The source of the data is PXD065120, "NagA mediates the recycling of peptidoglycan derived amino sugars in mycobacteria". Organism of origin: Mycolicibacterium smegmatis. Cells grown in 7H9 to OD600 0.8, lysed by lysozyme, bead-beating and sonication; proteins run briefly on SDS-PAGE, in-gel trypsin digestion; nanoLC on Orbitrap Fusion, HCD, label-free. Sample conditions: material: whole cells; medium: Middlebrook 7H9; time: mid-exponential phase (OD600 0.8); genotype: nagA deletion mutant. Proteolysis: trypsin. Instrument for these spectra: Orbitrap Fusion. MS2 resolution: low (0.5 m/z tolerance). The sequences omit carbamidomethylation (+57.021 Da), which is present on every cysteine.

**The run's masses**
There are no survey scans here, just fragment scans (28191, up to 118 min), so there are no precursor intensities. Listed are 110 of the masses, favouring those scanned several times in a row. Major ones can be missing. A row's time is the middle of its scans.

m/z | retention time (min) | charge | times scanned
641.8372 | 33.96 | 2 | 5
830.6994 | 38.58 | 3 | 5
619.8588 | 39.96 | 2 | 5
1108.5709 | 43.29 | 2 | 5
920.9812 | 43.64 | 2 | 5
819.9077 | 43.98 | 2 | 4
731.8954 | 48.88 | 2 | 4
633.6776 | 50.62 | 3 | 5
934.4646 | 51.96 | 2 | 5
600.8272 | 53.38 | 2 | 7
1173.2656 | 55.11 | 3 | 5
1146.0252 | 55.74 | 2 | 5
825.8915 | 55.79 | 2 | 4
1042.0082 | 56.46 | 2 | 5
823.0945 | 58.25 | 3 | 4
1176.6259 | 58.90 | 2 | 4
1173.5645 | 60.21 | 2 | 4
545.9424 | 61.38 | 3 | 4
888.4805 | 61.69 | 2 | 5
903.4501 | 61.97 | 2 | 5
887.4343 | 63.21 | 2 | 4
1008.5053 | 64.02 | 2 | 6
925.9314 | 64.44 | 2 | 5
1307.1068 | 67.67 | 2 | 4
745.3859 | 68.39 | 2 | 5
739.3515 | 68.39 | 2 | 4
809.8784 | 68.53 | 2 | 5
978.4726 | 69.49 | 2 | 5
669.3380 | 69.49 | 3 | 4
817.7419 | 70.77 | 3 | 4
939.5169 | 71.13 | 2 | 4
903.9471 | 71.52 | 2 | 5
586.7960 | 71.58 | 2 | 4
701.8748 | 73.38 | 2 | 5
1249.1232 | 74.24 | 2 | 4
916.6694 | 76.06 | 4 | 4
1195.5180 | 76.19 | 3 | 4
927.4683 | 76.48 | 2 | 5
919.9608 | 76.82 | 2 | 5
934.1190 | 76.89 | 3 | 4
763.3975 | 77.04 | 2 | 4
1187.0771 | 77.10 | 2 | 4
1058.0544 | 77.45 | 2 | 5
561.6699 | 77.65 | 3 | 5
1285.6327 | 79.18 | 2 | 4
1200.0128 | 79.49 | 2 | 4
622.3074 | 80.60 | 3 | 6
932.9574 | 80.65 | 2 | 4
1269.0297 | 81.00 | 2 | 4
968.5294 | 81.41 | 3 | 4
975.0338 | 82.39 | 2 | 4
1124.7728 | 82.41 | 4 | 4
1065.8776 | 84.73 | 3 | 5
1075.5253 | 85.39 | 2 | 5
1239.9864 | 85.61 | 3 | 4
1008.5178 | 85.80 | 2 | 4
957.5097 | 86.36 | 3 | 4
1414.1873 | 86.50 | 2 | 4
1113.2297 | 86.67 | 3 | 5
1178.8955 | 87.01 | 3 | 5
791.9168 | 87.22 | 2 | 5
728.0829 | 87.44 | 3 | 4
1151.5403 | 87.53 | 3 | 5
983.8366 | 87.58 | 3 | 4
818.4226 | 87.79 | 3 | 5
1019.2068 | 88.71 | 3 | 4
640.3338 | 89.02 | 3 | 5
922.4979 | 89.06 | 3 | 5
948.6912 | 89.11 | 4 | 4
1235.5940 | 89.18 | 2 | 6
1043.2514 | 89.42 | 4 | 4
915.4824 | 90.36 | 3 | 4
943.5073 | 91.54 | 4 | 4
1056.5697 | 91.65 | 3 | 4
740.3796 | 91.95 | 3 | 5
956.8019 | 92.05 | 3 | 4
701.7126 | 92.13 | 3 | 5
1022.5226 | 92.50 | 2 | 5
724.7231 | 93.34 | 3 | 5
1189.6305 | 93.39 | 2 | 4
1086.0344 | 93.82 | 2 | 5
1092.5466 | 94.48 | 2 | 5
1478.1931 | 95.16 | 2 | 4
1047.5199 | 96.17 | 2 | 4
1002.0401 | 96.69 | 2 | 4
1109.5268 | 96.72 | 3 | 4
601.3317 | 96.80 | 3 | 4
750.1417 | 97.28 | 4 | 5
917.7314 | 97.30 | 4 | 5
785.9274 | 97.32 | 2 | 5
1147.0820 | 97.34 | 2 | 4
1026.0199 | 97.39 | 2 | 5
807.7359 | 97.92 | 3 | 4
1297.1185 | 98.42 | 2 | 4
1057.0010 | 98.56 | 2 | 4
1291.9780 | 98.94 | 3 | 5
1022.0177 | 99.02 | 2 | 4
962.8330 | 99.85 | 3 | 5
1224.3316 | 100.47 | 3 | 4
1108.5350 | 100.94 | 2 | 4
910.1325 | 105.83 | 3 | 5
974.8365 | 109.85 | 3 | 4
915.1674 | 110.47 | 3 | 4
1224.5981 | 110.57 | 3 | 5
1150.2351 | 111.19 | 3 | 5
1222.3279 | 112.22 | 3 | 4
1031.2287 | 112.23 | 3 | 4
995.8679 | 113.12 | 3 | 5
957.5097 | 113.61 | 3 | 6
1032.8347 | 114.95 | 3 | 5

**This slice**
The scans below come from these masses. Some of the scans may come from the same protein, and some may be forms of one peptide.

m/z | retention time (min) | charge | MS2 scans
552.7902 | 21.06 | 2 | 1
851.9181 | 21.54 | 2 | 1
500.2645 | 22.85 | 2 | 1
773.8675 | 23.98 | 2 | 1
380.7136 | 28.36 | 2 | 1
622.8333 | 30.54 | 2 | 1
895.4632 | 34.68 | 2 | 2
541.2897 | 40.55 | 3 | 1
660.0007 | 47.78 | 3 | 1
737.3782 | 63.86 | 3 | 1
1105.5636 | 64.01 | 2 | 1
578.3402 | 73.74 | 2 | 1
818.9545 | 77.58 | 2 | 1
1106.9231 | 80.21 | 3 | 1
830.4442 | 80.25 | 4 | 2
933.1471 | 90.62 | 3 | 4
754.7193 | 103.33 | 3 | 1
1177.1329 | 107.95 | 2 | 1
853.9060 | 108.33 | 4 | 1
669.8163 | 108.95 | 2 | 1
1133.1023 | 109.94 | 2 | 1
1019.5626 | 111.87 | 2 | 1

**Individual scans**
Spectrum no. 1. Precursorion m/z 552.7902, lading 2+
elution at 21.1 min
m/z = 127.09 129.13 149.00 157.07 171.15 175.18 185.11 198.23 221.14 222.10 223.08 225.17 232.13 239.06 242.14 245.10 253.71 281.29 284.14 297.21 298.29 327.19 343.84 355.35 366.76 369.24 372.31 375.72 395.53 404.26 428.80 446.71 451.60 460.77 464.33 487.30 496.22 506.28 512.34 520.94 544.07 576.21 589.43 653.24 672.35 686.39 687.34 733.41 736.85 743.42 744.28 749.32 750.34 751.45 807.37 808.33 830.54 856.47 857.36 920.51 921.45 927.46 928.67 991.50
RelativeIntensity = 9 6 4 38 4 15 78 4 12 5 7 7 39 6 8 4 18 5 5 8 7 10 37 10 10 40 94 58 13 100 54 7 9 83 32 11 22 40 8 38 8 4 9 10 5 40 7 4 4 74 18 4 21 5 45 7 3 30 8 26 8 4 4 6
Candidates:
1. LALGPM(+15.99)HHGR [99%]
Fragment ions:
157.07 a2+ or y1-H2O+
175.18 y1+
185.11 b2+
232.13 y2+
327.19 y5++ or a4+
355.35 b4+
369.24 y3+
375.72 y6++
404.26 y7++
460.77 y8++
496.22 y9++
506.28 y4+
653.24 y5+
733.41 y6-NH3+
750.34 y6+
751.45 y6+ 13C
807.37 y7+
808.33 y7+ 13C
856.47 b8-NH3+
857.36 b8-NH3+ 13C
920.51 y8+
921.45 y8+ 13C
991.50 y9+

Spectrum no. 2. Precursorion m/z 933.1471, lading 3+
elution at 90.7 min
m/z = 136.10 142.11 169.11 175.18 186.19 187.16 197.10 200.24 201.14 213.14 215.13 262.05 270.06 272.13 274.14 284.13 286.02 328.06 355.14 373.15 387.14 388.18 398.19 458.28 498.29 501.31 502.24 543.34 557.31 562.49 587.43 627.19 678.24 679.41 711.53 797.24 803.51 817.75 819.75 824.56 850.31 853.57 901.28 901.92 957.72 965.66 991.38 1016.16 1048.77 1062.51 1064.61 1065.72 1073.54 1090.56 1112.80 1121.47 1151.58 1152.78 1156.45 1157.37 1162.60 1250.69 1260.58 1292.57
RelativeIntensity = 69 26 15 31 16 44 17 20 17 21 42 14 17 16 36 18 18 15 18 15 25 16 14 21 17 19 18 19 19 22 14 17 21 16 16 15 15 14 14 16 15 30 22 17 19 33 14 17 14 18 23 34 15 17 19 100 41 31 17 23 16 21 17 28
Candidates:
1. LTGDVAPDVWEVAGHVSPNPGGVGPLTR [90%]
Fragment ions:
175.18 y1+
187.16 a2+
197.10 b2-H2O+
215.13 b2+
272.13 b3+
387.14 b4+
458.28 a5+
543.34 y5+
557.31 b6+
853.57 y9+
965.66 y19++
1064.61 y11+
1121.47 y22++
1151.58 y12+
1156.45 y23++ or b24++
1250.69 y13+

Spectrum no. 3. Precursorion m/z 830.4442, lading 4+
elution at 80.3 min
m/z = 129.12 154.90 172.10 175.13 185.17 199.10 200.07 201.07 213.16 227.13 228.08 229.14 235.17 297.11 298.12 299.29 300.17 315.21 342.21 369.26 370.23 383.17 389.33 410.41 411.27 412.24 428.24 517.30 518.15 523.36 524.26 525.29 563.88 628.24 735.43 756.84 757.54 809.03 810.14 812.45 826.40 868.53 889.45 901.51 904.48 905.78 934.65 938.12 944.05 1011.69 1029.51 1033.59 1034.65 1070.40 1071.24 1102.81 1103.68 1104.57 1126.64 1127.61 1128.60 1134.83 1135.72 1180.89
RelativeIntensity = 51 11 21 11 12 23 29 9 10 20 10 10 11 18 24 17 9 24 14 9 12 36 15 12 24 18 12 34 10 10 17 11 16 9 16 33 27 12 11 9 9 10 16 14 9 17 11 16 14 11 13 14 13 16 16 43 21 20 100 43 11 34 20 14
Candidates:
1. QADIIIAAVGVPHM(+15.99)VTADM(+15.99)VKPGAAVVDVGVSR [90%]
Fragment ions:
172.10 a2+
175.13 y1+
200.07 b2+
297.11 b3-H2O+
298.12 b3-NH3+
315.21 b3+
411.27 b4-NH3+
428.24 b4+
517.30 y5+
518.15 y5+ 13C
523.36 b5-H2O+
524.26 b5-NH3+
563.88 y12++
756.84 y22+++
812.45 y8-H2O+
889.45 y27+++
901.51 y9+
944.05 y19++
1029.51 y11+
1126.64 y12+
1127.61 y12+ 13C
1134.83 y22++

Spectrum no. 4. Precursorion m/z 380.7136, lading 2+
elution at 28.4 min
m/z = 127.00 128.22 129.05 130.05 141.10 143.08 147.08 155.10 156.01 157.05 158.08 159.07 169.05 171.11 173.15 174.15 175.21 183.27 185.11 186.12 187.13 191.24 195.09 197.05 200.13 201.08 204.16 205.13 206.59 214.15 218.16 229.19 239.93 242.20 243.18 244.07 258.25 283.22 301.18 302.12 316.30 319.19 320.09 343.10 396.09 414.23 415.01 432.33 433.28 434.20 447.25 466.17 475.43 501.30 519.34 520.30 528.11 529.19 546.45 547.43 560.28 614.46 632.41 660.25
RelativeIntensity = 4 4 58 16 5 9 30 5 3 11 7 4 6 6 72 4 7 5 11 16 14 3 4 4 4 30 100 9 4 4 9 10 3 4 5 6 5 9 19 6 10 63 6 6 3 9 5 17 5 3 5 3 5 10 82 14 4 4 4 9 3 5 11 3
Candidates:
1. GAISLDGK [99%]
Fragment ions:
129.05 b2+
147.08 y1+
186.12 y2-H2O+
204.16 y2+
214.15 a3+
242.20 b3+
301.18 y3-H2O+ or a4+
319.19 y3+
414.23 y4-H2O+
432.33 y4+
433.28 y4+ 13C
501.30 y5-H2O+
519.34 y5+
520.30 y5+ 13C
632.41 y6+

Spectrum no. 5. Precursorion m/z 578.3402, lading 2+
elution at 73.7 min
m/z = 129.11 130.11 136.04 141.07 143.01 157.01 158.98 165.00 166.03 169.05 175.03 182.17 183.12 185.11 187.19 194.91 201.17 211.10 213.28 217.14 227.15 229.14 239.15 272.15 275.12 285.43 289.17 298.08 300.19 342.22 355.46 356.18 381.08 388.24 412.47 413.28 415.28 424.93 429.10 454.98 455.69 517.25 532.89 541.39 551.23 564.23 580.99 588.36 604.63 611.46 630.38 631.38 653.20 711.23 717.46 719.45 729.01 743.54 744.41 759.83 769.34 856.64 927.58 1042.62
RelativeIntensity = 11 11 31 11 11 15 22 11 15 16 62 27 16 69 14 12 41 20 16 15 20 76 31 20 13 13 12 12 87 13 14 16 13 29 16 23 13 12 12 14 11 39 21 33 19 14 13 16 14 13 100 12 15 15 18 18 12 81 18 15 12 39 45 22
Candidates:
1. IDALLLEVNR [99%]
Fragment ions:
175.03 y1+
201.17 a2+
211.10 b2-H2O+
229.14 b2+
272.15 a3+ or y2-NH3+
289.17 y2+
300.19 b3+
388.24 y3+
413.28 b4+
517.25 y4+
611.46 a6+
630.38 y5+
631.38 y5+ 13C
743.54 y6+
744.41 y6+ 13C
856.64 y7+
927.58 y8+
1042.62 y9+

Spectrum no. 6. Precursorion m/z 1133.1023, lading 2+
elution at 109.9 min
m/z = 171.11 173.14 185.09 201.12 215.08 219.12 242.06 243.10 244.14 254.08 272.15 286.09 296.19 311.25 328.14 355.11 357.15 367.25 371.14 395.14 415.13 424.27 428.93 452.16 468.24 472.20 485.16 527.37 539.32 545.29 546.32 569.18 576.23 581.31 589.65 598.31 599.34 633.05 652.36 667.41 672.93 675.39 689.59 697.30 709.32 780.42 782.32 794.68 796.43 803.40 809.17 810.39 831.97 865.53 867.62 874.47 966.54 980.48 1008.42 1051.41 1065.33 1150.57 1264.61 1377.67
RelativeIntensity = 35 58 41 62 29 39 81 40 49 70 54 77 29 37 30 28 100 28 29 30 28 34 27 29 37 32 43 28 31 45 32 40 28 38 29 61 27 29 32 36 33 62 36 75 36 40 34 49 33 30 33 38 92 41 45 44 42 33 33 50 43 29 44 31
Candidates:
1. AGIDQLVVSEHDILDGIALSIS [99%]
Fragment ions:
219.12 y2+
242.06 b3+
357.15 b4+
485.16 b5+
598.31 b6+
599.34 b6+ 13C
633.05 b12++
697.30 b7+
796.43 b8+
1264.61 b12+
1377.67 b13+

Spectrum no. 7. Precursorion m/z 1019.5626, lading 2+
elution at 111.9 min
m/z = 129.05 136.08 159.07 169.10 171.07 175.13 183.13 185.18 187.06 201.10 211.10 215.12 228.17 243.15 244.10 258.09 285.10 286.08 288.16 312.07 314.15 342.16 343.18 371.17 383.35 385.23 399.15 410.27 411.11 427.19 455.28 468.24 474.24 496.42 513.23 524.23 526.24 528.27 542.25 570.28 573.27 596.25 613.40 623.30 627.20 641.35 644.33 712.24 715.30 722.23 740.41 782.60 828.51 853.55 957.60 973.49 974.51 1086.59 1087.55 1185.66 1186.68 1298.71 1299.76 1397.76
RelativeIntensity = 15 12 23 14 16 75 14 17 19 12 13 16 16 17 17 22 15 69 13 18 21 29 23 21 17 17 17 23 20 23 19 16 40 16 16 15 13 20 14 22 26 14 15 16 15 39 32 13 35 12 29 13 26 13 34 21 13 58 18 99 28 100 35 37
Candidates:
1. ADVIGGGAVIVEELAAVLADR [99%]
Fragment ions:
159.07 a2+
169.10 b2-H2O+
175.13 y1+
187.06 b2+
258.09 a3+
286.08 b3+
371.17 a4+
399.15 b4+
474.24 y4+
513.23 b6+
542.25 a7+
570.28 b7+
573.27 y5+
613.40 a8+
623.30 b8-H2O+
641.35 b8+
644.33 y6+
715.30 y7+
740.41 b9+
828.51 y8+
853.55 b10+
957.60 y9+
1086.59 y10+
1087.55 y10+ 13C
1185.66 y11+
1186.68 y11+ 13C
1298.71 y12+
1299.76 y12+ 13C
1397.76 y13+

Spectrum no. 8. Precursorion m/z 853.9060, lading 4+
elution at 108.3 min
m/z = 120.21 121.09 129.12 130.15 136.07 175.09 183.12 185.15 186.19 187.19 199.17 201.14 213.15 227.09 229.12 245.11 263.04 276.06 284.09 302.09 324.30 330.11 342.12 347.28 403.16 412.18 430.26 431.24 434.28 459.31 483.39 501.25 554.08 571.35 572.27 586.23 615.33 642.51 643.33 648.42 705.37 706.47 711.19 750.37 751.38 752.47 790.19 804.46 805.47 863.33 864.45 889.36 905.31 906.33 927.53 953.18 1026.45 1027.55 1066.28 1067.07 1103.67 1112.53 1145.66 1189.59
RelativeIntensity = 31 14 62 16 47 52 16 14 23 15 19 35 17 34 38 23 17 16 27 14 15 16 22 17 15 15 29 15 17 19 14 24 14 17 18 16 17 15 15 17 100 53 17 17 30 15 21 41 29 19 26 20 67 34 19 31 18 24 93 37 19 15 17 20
Candidates:
1. RNEGWFDPEGLFQAFDEQTGSLLGFHWTK [90%]
Fragment ions:
120.21 immonium F
129.12 a1+ or y1-H2O+
136.07 b2++
229.12 b4++
434.28 y3+
571.35 y4+
790.19 b6+
804.46 y21+++
905.31 b7+
906.33 b7+ 13C
1145.66 y10+

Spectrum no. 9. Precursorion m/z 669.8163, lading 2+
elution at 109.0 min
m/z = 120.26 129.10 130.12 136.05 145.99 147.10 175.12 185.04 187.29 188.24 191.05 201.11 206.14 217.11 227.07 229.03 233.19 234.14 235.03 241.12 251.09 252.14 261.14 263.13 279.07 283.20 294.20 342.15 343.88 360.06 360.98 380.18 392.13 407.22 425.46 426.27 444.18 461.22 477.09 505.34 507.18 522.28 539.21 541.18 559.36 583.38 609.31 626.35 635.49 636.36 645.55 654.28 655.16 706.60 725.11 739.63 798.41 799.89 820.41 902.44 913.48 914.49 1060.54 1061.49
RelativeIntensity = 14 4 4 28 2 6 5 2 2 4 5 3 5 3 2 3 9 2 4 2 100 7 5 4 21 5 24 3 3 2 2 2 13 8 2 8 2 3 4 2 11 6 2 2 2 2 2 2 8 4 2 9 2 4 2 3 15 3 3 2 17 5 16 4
Candidates:
1. DYFDYLDIFK [99%]
Fragment ions:
120.26 immonium F
129.10 y1-H2O+
136.05 immonium Y
147.10 y1+
251.09 a2+
261.14 b2-H2O+
279.07 b2+
294.20 y2+
407.22 y3+
426.27 b3+
505.34 y4-NH3+
522.28 y4+
541.18 b4+
635.49 y5+
636.36 y5+ 13C
798.41 y6+
913.48 y7+
1060.54 y8+
1061.49 y8+ 13C

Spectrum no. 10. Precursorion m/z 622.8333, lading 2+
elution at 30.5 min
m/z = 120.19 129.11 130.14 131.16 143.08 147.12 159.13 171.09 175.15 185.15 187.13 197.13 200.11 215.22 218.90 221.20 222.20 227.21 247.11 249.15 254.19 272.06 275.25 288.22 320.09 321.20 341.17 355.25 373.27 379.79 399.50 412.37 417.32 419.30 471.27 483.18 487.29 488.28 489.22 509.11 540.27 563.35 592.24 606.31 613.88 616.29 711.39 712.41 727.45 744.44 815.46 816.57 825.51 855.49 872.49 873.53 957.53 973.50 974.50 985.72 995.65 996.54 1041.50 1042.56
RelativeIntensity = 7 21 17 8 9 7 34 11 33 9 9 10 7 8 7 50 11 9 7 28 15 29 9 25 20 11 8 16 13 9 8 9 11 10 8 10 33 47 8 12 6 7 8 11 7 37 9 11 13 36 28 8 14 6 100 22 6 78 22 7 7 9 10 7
Candidates:
1. TGLTGAQQAEIR [99%]
Fragment ions:
159.13 b2+
175.15 y1+
254.19 b3-H2O+
272.06 b3+
288.22 y2+
355.25 b4-H2O+
373.27 b4+
417.32 y3+
471.27 y4-NH3+
483.18 b6-H2O+
487.29 y9++
488.28 y4+
489.22 y4+ 13C
563.35 y11-H2O++
613.88 p-H2O++
616.29 y5+
744.44 y6+
815.46 y7+
816.57 y7+ 13C
855.49 y8-NH3+
872.49 y8+
873.53 y8+ 13C
957.53 b10+
973.50 y9+
974.50 y9+ 13C

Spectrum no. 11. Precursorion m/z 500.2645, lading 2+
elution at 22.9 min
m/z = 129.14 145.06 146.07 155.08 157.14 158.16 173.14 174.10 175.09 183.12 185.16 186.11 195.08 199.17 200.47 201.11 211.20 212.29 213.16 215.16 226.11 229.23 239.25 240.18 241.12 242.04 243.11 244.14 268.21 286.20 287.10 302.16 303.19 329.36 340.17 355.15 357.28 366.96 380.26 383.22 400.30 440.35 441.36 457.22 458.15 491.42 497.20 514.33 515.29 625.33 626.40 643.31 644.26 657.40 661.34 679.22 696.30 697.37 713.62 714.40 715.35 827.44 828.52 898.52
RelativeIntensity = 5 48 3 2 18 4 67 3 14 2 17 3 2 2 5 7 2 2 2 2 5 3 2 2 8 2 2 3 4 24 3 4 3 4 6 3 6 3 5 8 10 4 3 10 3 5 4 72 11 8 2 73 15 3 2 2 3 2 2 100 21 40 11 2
Candidates:
1. TALAEGGPGAR [99%]
Fragment ions:
145.06 a2+
155.08 b2-H2O+
157.14 y1-H2O+
173.14 b2+
175.09 y1+
268.21 b3-H2O+
286.20 b3+
303.19 y3+
357.28 b4+
383.22 y4-NH3+
400.30 y4+
440.35 y5-NH3+
457.22 y5+
458.15 y5+ 13C
497.20 y6-NH3+
514.33 y6+
515.29 y6+ 13C
625.33 y7-H2O+
643.31 y7+
644.26 y7+ 13C
696.30 y8-H2O+
714.40 y8+
715.35 y8+ 13C
827.44 y9+
828.52 y9+ 13C
898.52 y10+

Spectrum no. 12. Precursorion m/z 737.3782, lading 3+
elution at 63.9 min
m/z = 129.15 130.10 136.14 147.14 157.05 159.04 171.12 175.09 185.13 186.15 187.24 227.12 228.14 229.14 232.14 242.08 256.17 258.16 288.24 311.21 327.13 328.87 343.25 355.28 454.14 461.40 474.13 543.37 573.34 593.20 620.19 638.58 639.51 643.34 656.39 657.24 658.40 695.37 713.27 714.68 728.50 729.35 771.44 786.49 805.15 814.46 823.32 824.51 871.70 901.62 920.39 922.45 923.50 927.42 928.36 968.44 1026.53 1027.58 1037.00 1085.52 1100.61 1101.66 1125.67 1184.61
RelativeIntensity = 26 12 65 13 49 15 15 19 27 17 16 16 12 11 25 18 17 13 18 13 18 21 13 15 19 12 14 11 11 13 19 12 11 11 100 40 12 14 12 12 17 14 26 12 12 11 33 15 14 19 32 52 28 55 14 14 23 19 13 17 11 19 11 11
Candidates:
1. IHDASLGEVYVVGVDPQAQGR [90%]
Fragment ions:
136.14 immonium Y
157.05 y1-H2O+
175.09 y1+
232.14 y2+
328.87 y6++
543.37 b10++
656.39 y6+
657.24 y6+ 13C
771.44 y7+
823.32 b8+
824.51 b8+ 13C
922.45 b9+
923.50 b9+ 13C
927.42 y9+
928.36 y9+ 13C
1026.53 y10+
1027.58 y10+ 13C
1085.52 b10+
1125.67 y11+
1184.61 b11+

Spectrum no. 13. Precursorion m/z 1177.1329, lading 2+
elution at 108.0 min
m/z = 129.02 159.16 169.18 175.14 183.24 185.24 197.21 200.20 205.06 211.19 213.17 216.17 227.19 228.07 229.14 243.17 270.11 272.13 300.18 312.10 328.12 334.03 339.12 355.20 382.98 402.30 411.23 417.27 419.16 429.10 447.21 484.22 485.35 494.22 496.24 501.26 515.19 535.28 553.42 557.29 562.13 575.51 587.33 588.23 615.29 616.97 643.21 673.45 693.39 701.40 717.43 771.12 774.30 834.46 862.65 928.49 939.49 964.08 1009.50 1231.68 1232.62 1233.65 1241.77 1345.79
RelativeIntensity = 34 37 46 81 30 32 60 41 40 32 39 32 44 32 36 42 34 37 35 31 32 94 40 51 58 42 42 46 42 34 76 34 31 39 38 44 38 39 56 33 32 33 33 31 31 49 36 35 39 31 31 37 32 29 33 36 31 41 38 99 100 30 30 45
Candidates:
1. GM(+15.99)ELLGPVPVLPGLGTLFEGGRQ [90%]
Fragment ions:
205.06 b2+
334.03 b3+
417.27 y4+
447.21 b4+
693.39 y6+
771.12 y15++
1009.50 b10+
1231.68 y12+

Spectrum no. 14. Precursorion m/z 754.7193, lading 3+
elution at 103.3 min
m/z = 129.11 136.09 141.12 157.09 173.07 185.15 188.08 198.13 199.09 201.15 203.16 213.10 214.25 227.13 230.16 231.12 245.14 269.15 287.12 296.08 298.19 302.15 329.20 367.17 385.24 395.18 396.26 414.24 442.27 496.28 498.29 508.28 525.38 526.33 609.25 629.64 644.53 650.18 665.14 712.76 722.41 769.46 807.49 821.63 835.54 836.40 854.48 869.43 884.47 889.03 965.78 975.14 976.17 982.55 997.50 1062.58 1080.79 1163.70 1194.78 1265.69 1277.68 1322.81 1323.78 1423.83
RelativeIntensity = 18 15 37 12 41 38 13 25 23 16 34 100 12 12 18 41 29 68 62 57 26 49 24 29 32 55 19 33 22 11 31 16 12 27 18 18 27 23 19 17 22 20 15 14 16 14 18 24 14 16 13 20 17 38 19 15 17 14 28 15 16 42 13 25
Candidates:
1. TEAALADYVALM(+15.99)IEHSVSAVR [99%]
Fragment ions:
136.09 immonium Y
157.09 y1-H2O+
173.07 y3++
203.16 a2+
213.10 b2-H2O+
231.12 b2+
302.15 b3+
629.64 y11++
665.14 y12++
835.54 b8+
884.47 y8+
889.03 y16++
997.50 y9+
1265.69 b12+

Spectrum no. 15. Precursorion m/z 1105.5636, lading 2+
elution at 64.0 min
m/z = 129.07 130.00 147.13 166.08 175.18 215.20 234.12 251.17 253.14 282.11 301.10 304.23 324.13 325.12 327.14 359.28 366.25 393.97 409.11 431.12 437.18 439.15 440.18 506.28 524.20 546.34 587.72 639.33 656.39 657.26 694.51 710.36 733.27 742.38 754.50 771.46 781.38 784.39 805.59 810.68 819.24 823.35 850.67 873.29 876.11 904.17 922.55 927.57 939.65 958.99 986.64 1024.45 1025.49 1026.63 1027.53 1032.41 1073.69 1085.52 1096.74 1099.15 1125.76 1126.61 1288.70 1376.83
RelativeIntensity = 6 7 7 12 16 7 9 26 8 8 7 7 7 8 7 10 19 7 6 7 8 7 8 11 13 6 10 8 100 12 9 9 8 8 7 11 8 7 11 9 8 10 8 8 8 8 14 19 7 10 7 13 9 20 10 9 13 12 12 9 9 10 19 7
The same neutral mass as scan 12, in a different charge state and at about the same time. Recurring here: that scan's b9+, b10+, y1+, y6+, y7+, y9+, y10+ and y11+.
Candidates:
1. IHDASLGEVYVVGVDPQAQGR [99%]
Fragment ions:
175.18 y1+
215.20 y2-NH3+
251.17 b2+
366.25 b3+
437.18 b4+
506.28 b5-H2O+
524.20 b5+
639.33 y6-NH3+
656.39 y6+
657.26 y6+ 13C
694.51 b7+ or y13++
754.50 y7-NH3+
771.46 y7+
823.35 b8+
922.55 b9+
927.57 y9+
1026.63 y10+
1027.53 y10+ 13C
1085.52 b10+
1096.74 p-H2O++
1125.76 y11+
1288.70 y12+

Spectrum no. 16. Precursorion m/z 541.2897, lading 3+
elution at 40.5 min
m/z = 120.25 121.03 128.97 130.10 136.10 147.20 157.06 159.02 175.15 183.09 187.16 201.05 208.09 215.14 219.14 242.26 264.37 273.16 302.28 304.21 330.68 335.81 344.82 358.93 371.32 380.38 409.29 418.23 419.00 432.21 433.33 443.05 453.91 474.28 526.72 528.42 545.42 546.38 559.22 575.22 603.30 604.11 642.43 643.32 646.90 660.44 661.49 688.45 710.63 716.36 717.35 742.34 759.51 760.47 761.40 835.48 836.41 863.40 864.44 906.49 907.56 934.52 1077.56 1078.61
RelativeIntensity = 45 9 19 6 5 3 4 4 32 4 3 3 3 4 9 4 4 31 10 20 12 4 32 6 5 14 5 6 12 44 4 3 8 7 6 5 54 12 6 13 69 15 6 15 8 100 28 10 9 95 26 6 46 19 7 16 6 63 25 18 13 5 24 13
Candidates:
1. TTRDEIFVDLKER [99%]
Fragment ions:
120.25 immonium F
157.06 y1-H2O+
175.15 y1+
273.16 y4++
302.28 b5++
304.21 y2+
330.68 y5++
358.93 b6++
371.32 y6-H2O++
380.38 y6++
432.21 y3+ or b7++
453.91 y7++
474.28 b4+
528.42 y4-NH3+
545.42 y4+
546.38 y4+ 13C
575.22 y9++ or a5+
603.30 b5+
604.11 b5+ 13C
642.43 y5-H2O+
643.32 y5-NH3+
660.44 y5+
661.49 y5+ 13C
710.63 y11++
716.36 b6+
717.35 b6+ 13C
759.51 y6+
760.47 y6+ 13C
863.40 b7+
864.44 b7+ 13C
906.49 y7+
907.56 y7+ 13C
1077.56 b9+
1078.61 b9+ 13C

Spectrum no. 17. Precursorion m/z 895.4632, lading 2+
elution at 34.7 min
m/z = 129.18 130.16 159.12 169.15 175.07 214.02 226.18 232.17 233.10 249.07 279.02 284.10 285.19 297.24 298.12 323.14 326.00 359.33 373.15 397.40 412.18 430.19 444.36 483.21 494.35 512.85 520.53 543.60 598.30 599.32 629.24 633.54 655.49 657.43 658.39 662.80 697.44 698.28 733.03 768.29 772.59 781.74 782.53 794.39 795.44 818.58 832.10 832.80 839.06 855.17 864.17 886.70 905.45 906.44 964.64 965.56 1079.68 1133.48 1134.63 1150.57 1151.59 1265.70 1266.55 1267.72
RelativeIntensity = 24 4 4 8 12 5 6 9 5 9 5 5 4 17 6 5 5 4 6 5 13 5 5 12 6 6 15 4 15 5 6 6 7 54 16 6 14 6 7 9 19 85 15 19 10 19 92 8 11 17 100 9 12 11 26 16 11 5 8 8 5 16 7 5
Candidates:
1. IDPAKDADGLHPTNLGR [99%]
Fragment ions:
175.07 y1+
232.17 y2+
397.40 b4+
483.21 y9++
633.54 y12++
657.43 y6+
658.39 y6+ 13C
697.44 y13++
733.03 y14++
772.59 y15-H2O++
781.74 y15++
794.39 y7+
795.44 y7+ 13C
839.06 y16++
886.70 p-H2O++
964.64 y9+
965.56 y9+ 13C
1079.68 y10+
1133.48 b11+
1150.57 y11+
1151.59 y11+ 13C
1265.70 y12+
1266.55 y12+ 13C

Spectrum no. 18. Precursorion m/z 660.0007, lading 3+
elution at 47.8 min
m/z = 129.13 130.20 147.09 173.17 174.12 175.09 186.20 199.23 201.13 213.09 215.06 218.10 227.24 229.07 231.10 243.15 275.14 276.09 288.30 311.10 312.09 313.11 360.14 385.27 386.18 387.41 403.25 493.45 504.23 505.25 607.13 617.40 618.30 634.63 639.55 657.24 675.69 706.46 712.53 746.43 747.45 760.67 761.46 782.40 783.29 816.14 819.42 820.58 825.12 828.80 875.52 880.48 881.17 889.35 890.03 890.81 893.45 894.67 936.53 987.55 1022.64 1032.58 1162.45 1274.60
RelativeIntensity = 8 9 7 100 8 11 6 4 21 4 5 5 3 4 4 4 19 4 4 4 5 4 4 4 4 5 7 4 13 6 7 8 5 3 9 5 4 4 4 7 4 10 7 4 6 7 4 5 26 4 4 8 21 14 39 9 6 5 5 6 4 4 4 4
Candidates:
1. SLEENQRVEFEITQGAK [99%]
Fragment ions:
129.13 y1-H2O+
147.09 y1+
173.17 a2+
201.13 b2+
218.10 y2+
275.14 y3+
312.09 b3-H2O+
385.27 y4-H2O+
403.25 y4+
504.23 y5+
617.40 y6+
639.55 y11++
746.43 y7+
747.45 y7+ 13C
760.67 y13++
825.12 y14++
881.17 b15++
889.35 y15++
893.45 y8+
1022.64 y9+

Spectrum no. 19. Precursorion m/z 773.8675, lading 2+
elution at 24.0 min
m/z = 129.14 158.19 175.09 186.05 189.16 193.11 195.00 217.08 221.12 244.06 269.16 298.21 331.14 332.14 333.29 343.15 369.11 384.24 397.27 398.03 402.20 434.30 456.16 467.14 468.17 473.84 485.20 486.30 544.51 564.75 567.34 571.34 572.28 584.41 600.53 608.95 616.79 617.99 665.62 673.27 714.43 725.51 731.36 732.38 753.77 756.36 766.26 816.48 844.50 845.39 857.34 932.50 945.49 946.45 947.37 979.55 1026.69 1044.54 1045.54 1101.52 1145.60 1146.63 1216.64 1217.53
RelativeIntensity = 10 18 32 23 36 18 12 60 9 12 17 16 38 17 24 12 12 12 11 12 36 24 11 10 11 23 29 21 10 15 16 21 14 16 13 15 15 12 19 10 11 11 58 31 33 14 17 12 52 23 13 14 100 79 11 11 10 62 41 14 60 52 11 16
Candidates:
1. SENATVTLCHTGTR [99%]
Fragment ions:
175.09 y1+
189.16 a2+
217.08 b2+
331.14 b3+
333.29 y3+
384.24 b4-H2O+
402.20 b4+
434.30 y4+
485.20 b5-H2O+
571.34 y5+
608.95 y11++
731.36 y6+
732.38 y6+ 13C
816.48 b8+
844.50 y7+
845.39 y7+ 13C
945.49 y8+
1044.54 y9+
1045.54 y9+ 13C
1145.60 y10+
1146.63 y10+ 13C
1216.64 y11+

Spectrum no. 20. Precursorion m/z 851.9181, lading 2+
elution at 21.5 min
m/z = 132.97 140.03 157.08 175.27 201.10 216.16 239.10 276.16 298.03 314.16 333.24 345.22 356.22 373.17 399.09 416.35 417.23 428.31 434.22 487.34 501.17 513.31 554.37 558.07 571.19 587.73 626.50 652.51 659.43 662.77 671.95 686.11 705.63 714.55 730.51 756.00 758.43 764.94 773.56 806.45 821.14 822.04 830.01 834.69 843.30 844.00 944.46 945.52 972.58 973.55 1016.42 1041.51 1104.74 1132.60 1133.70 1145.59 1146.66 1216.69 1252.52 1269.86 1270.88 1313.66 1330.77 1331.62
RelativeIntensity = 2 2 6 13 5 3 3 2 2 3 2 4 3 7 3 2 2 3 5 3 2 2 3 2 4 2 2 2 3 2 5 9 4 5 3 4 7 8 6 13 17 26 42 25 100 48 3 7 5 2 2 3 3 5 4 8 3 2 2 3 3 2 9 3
Against scan 19, this peptide measures about 156.10 Da heavier. Recurring here: scan 19's y1+, y3+, y4+, y8+, y10+ and y11+. Shifted by that mass: that scan's b2+ to 373.17 (b3+ here), b3+ to 487.34 (b4+ here), b8+ to 972.58 (b9+ here).
Candidates:
1. RSENATVTLCHTGTR [99%]
Fragment ions:
157.08 y1-H2O+
175.27 y1+
216.16 a2+
276.16 y2+
333.24 y3+
345.22 a3+
356.22 b3-NH3+
373.17 b3+
416.35 y4-H2O+
434.22 y4+
487.34 b4+
554.37 y5-NH3+
659.43 b6+
686.11 b12++
758.43 b7+
843.30 p-H2O++
945.52 y8+
972.58 b9+
973.55 b9+ 13C
1132.60 b10+
1133.70 b10+ 13C
1145.59 y10+
1146.66 y10+ 13C
1216.69 y11+
1313.66 y12-NH3+
1330.77 y12+
1331.62 y12+ 13C

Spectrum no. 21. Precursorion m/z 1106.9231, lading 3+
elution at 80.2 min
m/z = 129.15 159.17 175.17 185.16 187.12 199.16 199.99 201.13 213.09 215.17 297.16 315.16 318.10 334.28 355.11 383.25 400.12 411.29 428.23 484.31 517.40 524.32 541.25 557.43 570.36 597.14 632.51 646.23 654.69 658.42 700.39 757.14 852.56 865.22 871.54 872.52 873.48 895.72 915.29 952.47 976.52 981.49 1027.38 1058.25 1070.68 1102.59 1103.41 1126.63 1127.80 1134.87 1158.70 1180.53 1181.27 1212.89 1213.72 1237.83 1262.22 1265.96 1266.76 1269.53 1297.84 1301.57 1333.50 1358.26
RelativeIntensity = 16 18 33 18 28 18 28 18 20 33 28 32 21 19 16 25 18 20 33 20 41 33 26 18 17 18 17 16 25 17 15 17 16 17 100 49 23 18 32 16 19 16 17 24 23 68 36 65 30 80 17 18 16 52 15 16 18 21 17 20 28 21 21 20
The same neutral mass as scan 3, at another charge and at about the same time. Recurring here: that scan's b2+, b3+, b4+, y1+, y5+, y12+ and y22++.
Candidates:
1. QADIIIAAVGVPHM(+15.99)VTADM(+15.99)VKPGAAVVDVGVSR [90%]
Fragment ions:
175.17 y1+
199.99 b2+
297.16 b3-H2O+
315.16 b3+
411.29 b4-NH3+
428.23 b4+
517.40 y5+
524.32 b5-NH3+
541.25 b5+
852.56 b17++
952.47 b10+
1126.63 y12+
1127.80 y12+ 13C
1134.87 y22++
1212.89 y24++
1262.22 y25++
1297.84 y26++
1333.50 y27++

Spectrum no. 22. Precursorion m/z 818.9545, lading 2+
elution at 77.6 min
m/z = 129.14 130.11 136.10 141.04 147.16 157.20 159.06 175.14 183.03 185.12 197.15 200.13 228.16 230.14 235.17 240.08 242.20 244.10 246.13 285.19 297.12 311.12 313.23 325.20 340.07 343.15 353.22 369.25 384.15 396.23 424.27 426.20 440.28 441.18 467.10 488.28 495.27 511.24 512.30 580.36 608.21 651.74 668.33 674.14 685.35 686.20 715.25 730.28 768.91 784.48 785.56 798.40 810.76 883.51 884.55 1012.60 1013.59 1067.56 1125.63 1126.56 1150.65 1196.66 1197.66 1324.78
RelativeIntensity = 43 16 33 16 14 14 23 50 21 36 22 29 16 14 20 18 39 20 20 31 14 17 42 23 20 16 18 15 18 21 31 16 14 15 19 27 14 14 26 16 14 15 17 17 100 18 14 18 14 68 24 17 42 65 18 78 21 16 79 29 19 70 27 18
Candidates:
1. AGLAQALEVVPVNEAR [99%]
Fragment ions:
129.14 b2+
157.20 y1-H2O+
175.14 y1+
228.16 y2-H2O+
242.20 b3+
246.13 y2+
285.19 a4+
313.23 b4+
424.27 b5-NH3+
441.18 b5+
495.27 b6-NH3+
512.30 b6+
668.33 y6-NH3+
685.35 y6+
686.20 y6+ 13C
784.48 y7+
785.56 y7+ 13C
883.51 y8+
884.55 y8+ 13C
1012.60 y9+
1013.59 y9+ 13C
1125.63 y10+
1126.56 y10+ 13C
1196.66 y11+
1197.66 y11+ 13C
1324.78 y12+

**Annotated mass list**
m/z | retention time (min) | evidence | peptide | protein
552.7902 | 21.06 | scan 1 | LALGPM(+15.99)HHGR | Exopolyphosphatase 2 (A0R3B6)
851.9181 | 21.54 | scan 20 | RSENATVTLCHTGTR | folD
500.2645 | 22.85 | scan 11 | TALAEGGPGAR | mshD
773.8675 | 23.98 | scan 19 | SENATVTLCHTGTR | folD
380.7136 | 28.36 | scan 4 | GAISLDGK | folD
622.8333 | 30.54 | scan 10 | TGLTGAQQAEIR | mshD
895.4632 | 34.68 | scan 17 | IDPAKDADGLHPTNLGR | folD
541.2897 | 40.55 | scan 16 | TTRDEIFVDLKER | folD
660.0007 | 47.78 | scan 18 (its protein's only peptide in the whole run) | SLEENQRVEFEITQGAK | Probable cold shock protein A (A0QPY2) (rests on one peptide)
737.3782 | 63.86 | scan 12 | IHDASLGEVYVVGVDPQAQGR | mshD
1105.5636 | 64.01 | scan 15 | IHDASLGEVYVVGVDPQAQGR | mshD
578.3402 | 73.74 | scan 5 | IDALLLEVNR | DUF3090 domain-containing protein (I7G4K0)
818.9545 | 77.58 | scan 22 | AGLAQALEVVPVNEAR | Exopolyphosphatase 2 (A0R3B6)
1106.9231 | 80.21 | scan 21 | QADIIIAAVGVPHM(+15.99)VTADM(+15.99)VKPGAAVVDVGVSR | folD
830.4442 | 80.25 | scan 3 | QADIIIAAVGVPHM(+15.99)VTADM(+15.99)VKPGAAVVDVGVSR | folD
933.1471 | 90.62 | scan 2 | LTGDVAPDVWEVAGHVSPNPGGVGPLTR | folD
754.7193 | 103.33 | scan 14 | TEAALADYVALM(+15.99)IEHSVSAVR | Exopolyphosphatase 2 (A0R3B6)
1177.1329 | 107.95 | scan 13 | GM(+15.99)ELLGPVPVLPGLGTLFEGGRQ | Decarboxylase (I7FJI8)
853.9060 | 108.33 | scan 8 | RNEGWFDPEGLFQAFDEQTGSLLGFHWTK | mshD
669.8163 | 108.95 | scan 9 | DYFDYLDIFK | Limonene-1,2-epoxide hydrolase (I7FC36)
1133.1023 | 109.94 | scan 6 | AGIDQLVVSEHDILDGIALSIS | Exopolyphosphatase 2 (A0R3B6)
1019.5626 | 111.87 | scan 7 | ADVIGGGAVIVEELAAVLADR | Exopolyphosphatase 2 (A0R3B6)

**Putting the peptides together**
- Scans 1, 6, 7, 14 and 22: 5 peptides of Exopolyphosphatase 2 (MSMEG_5413, A0R3B6). These scans cover residues 60-80, 196-211 and 264-316 of its 316 residues.
- Scans 2, 3, 4, 16, 17, 19, 20 and 21: 7 peptides of Bifunctional protein FolD (folD, A0QSY5). These scans cover residues 2-22, 113-129, 181-195, 203-235 and 240-267 of its 283 residues.
- Scans 8, 10, 11, 12 and 15: 4 peptides of Mycothiol acetyltransferase (mshD, A4ZHT6). These scans cover residues 8-19, 95-105 and 189-238 of its 295 residues.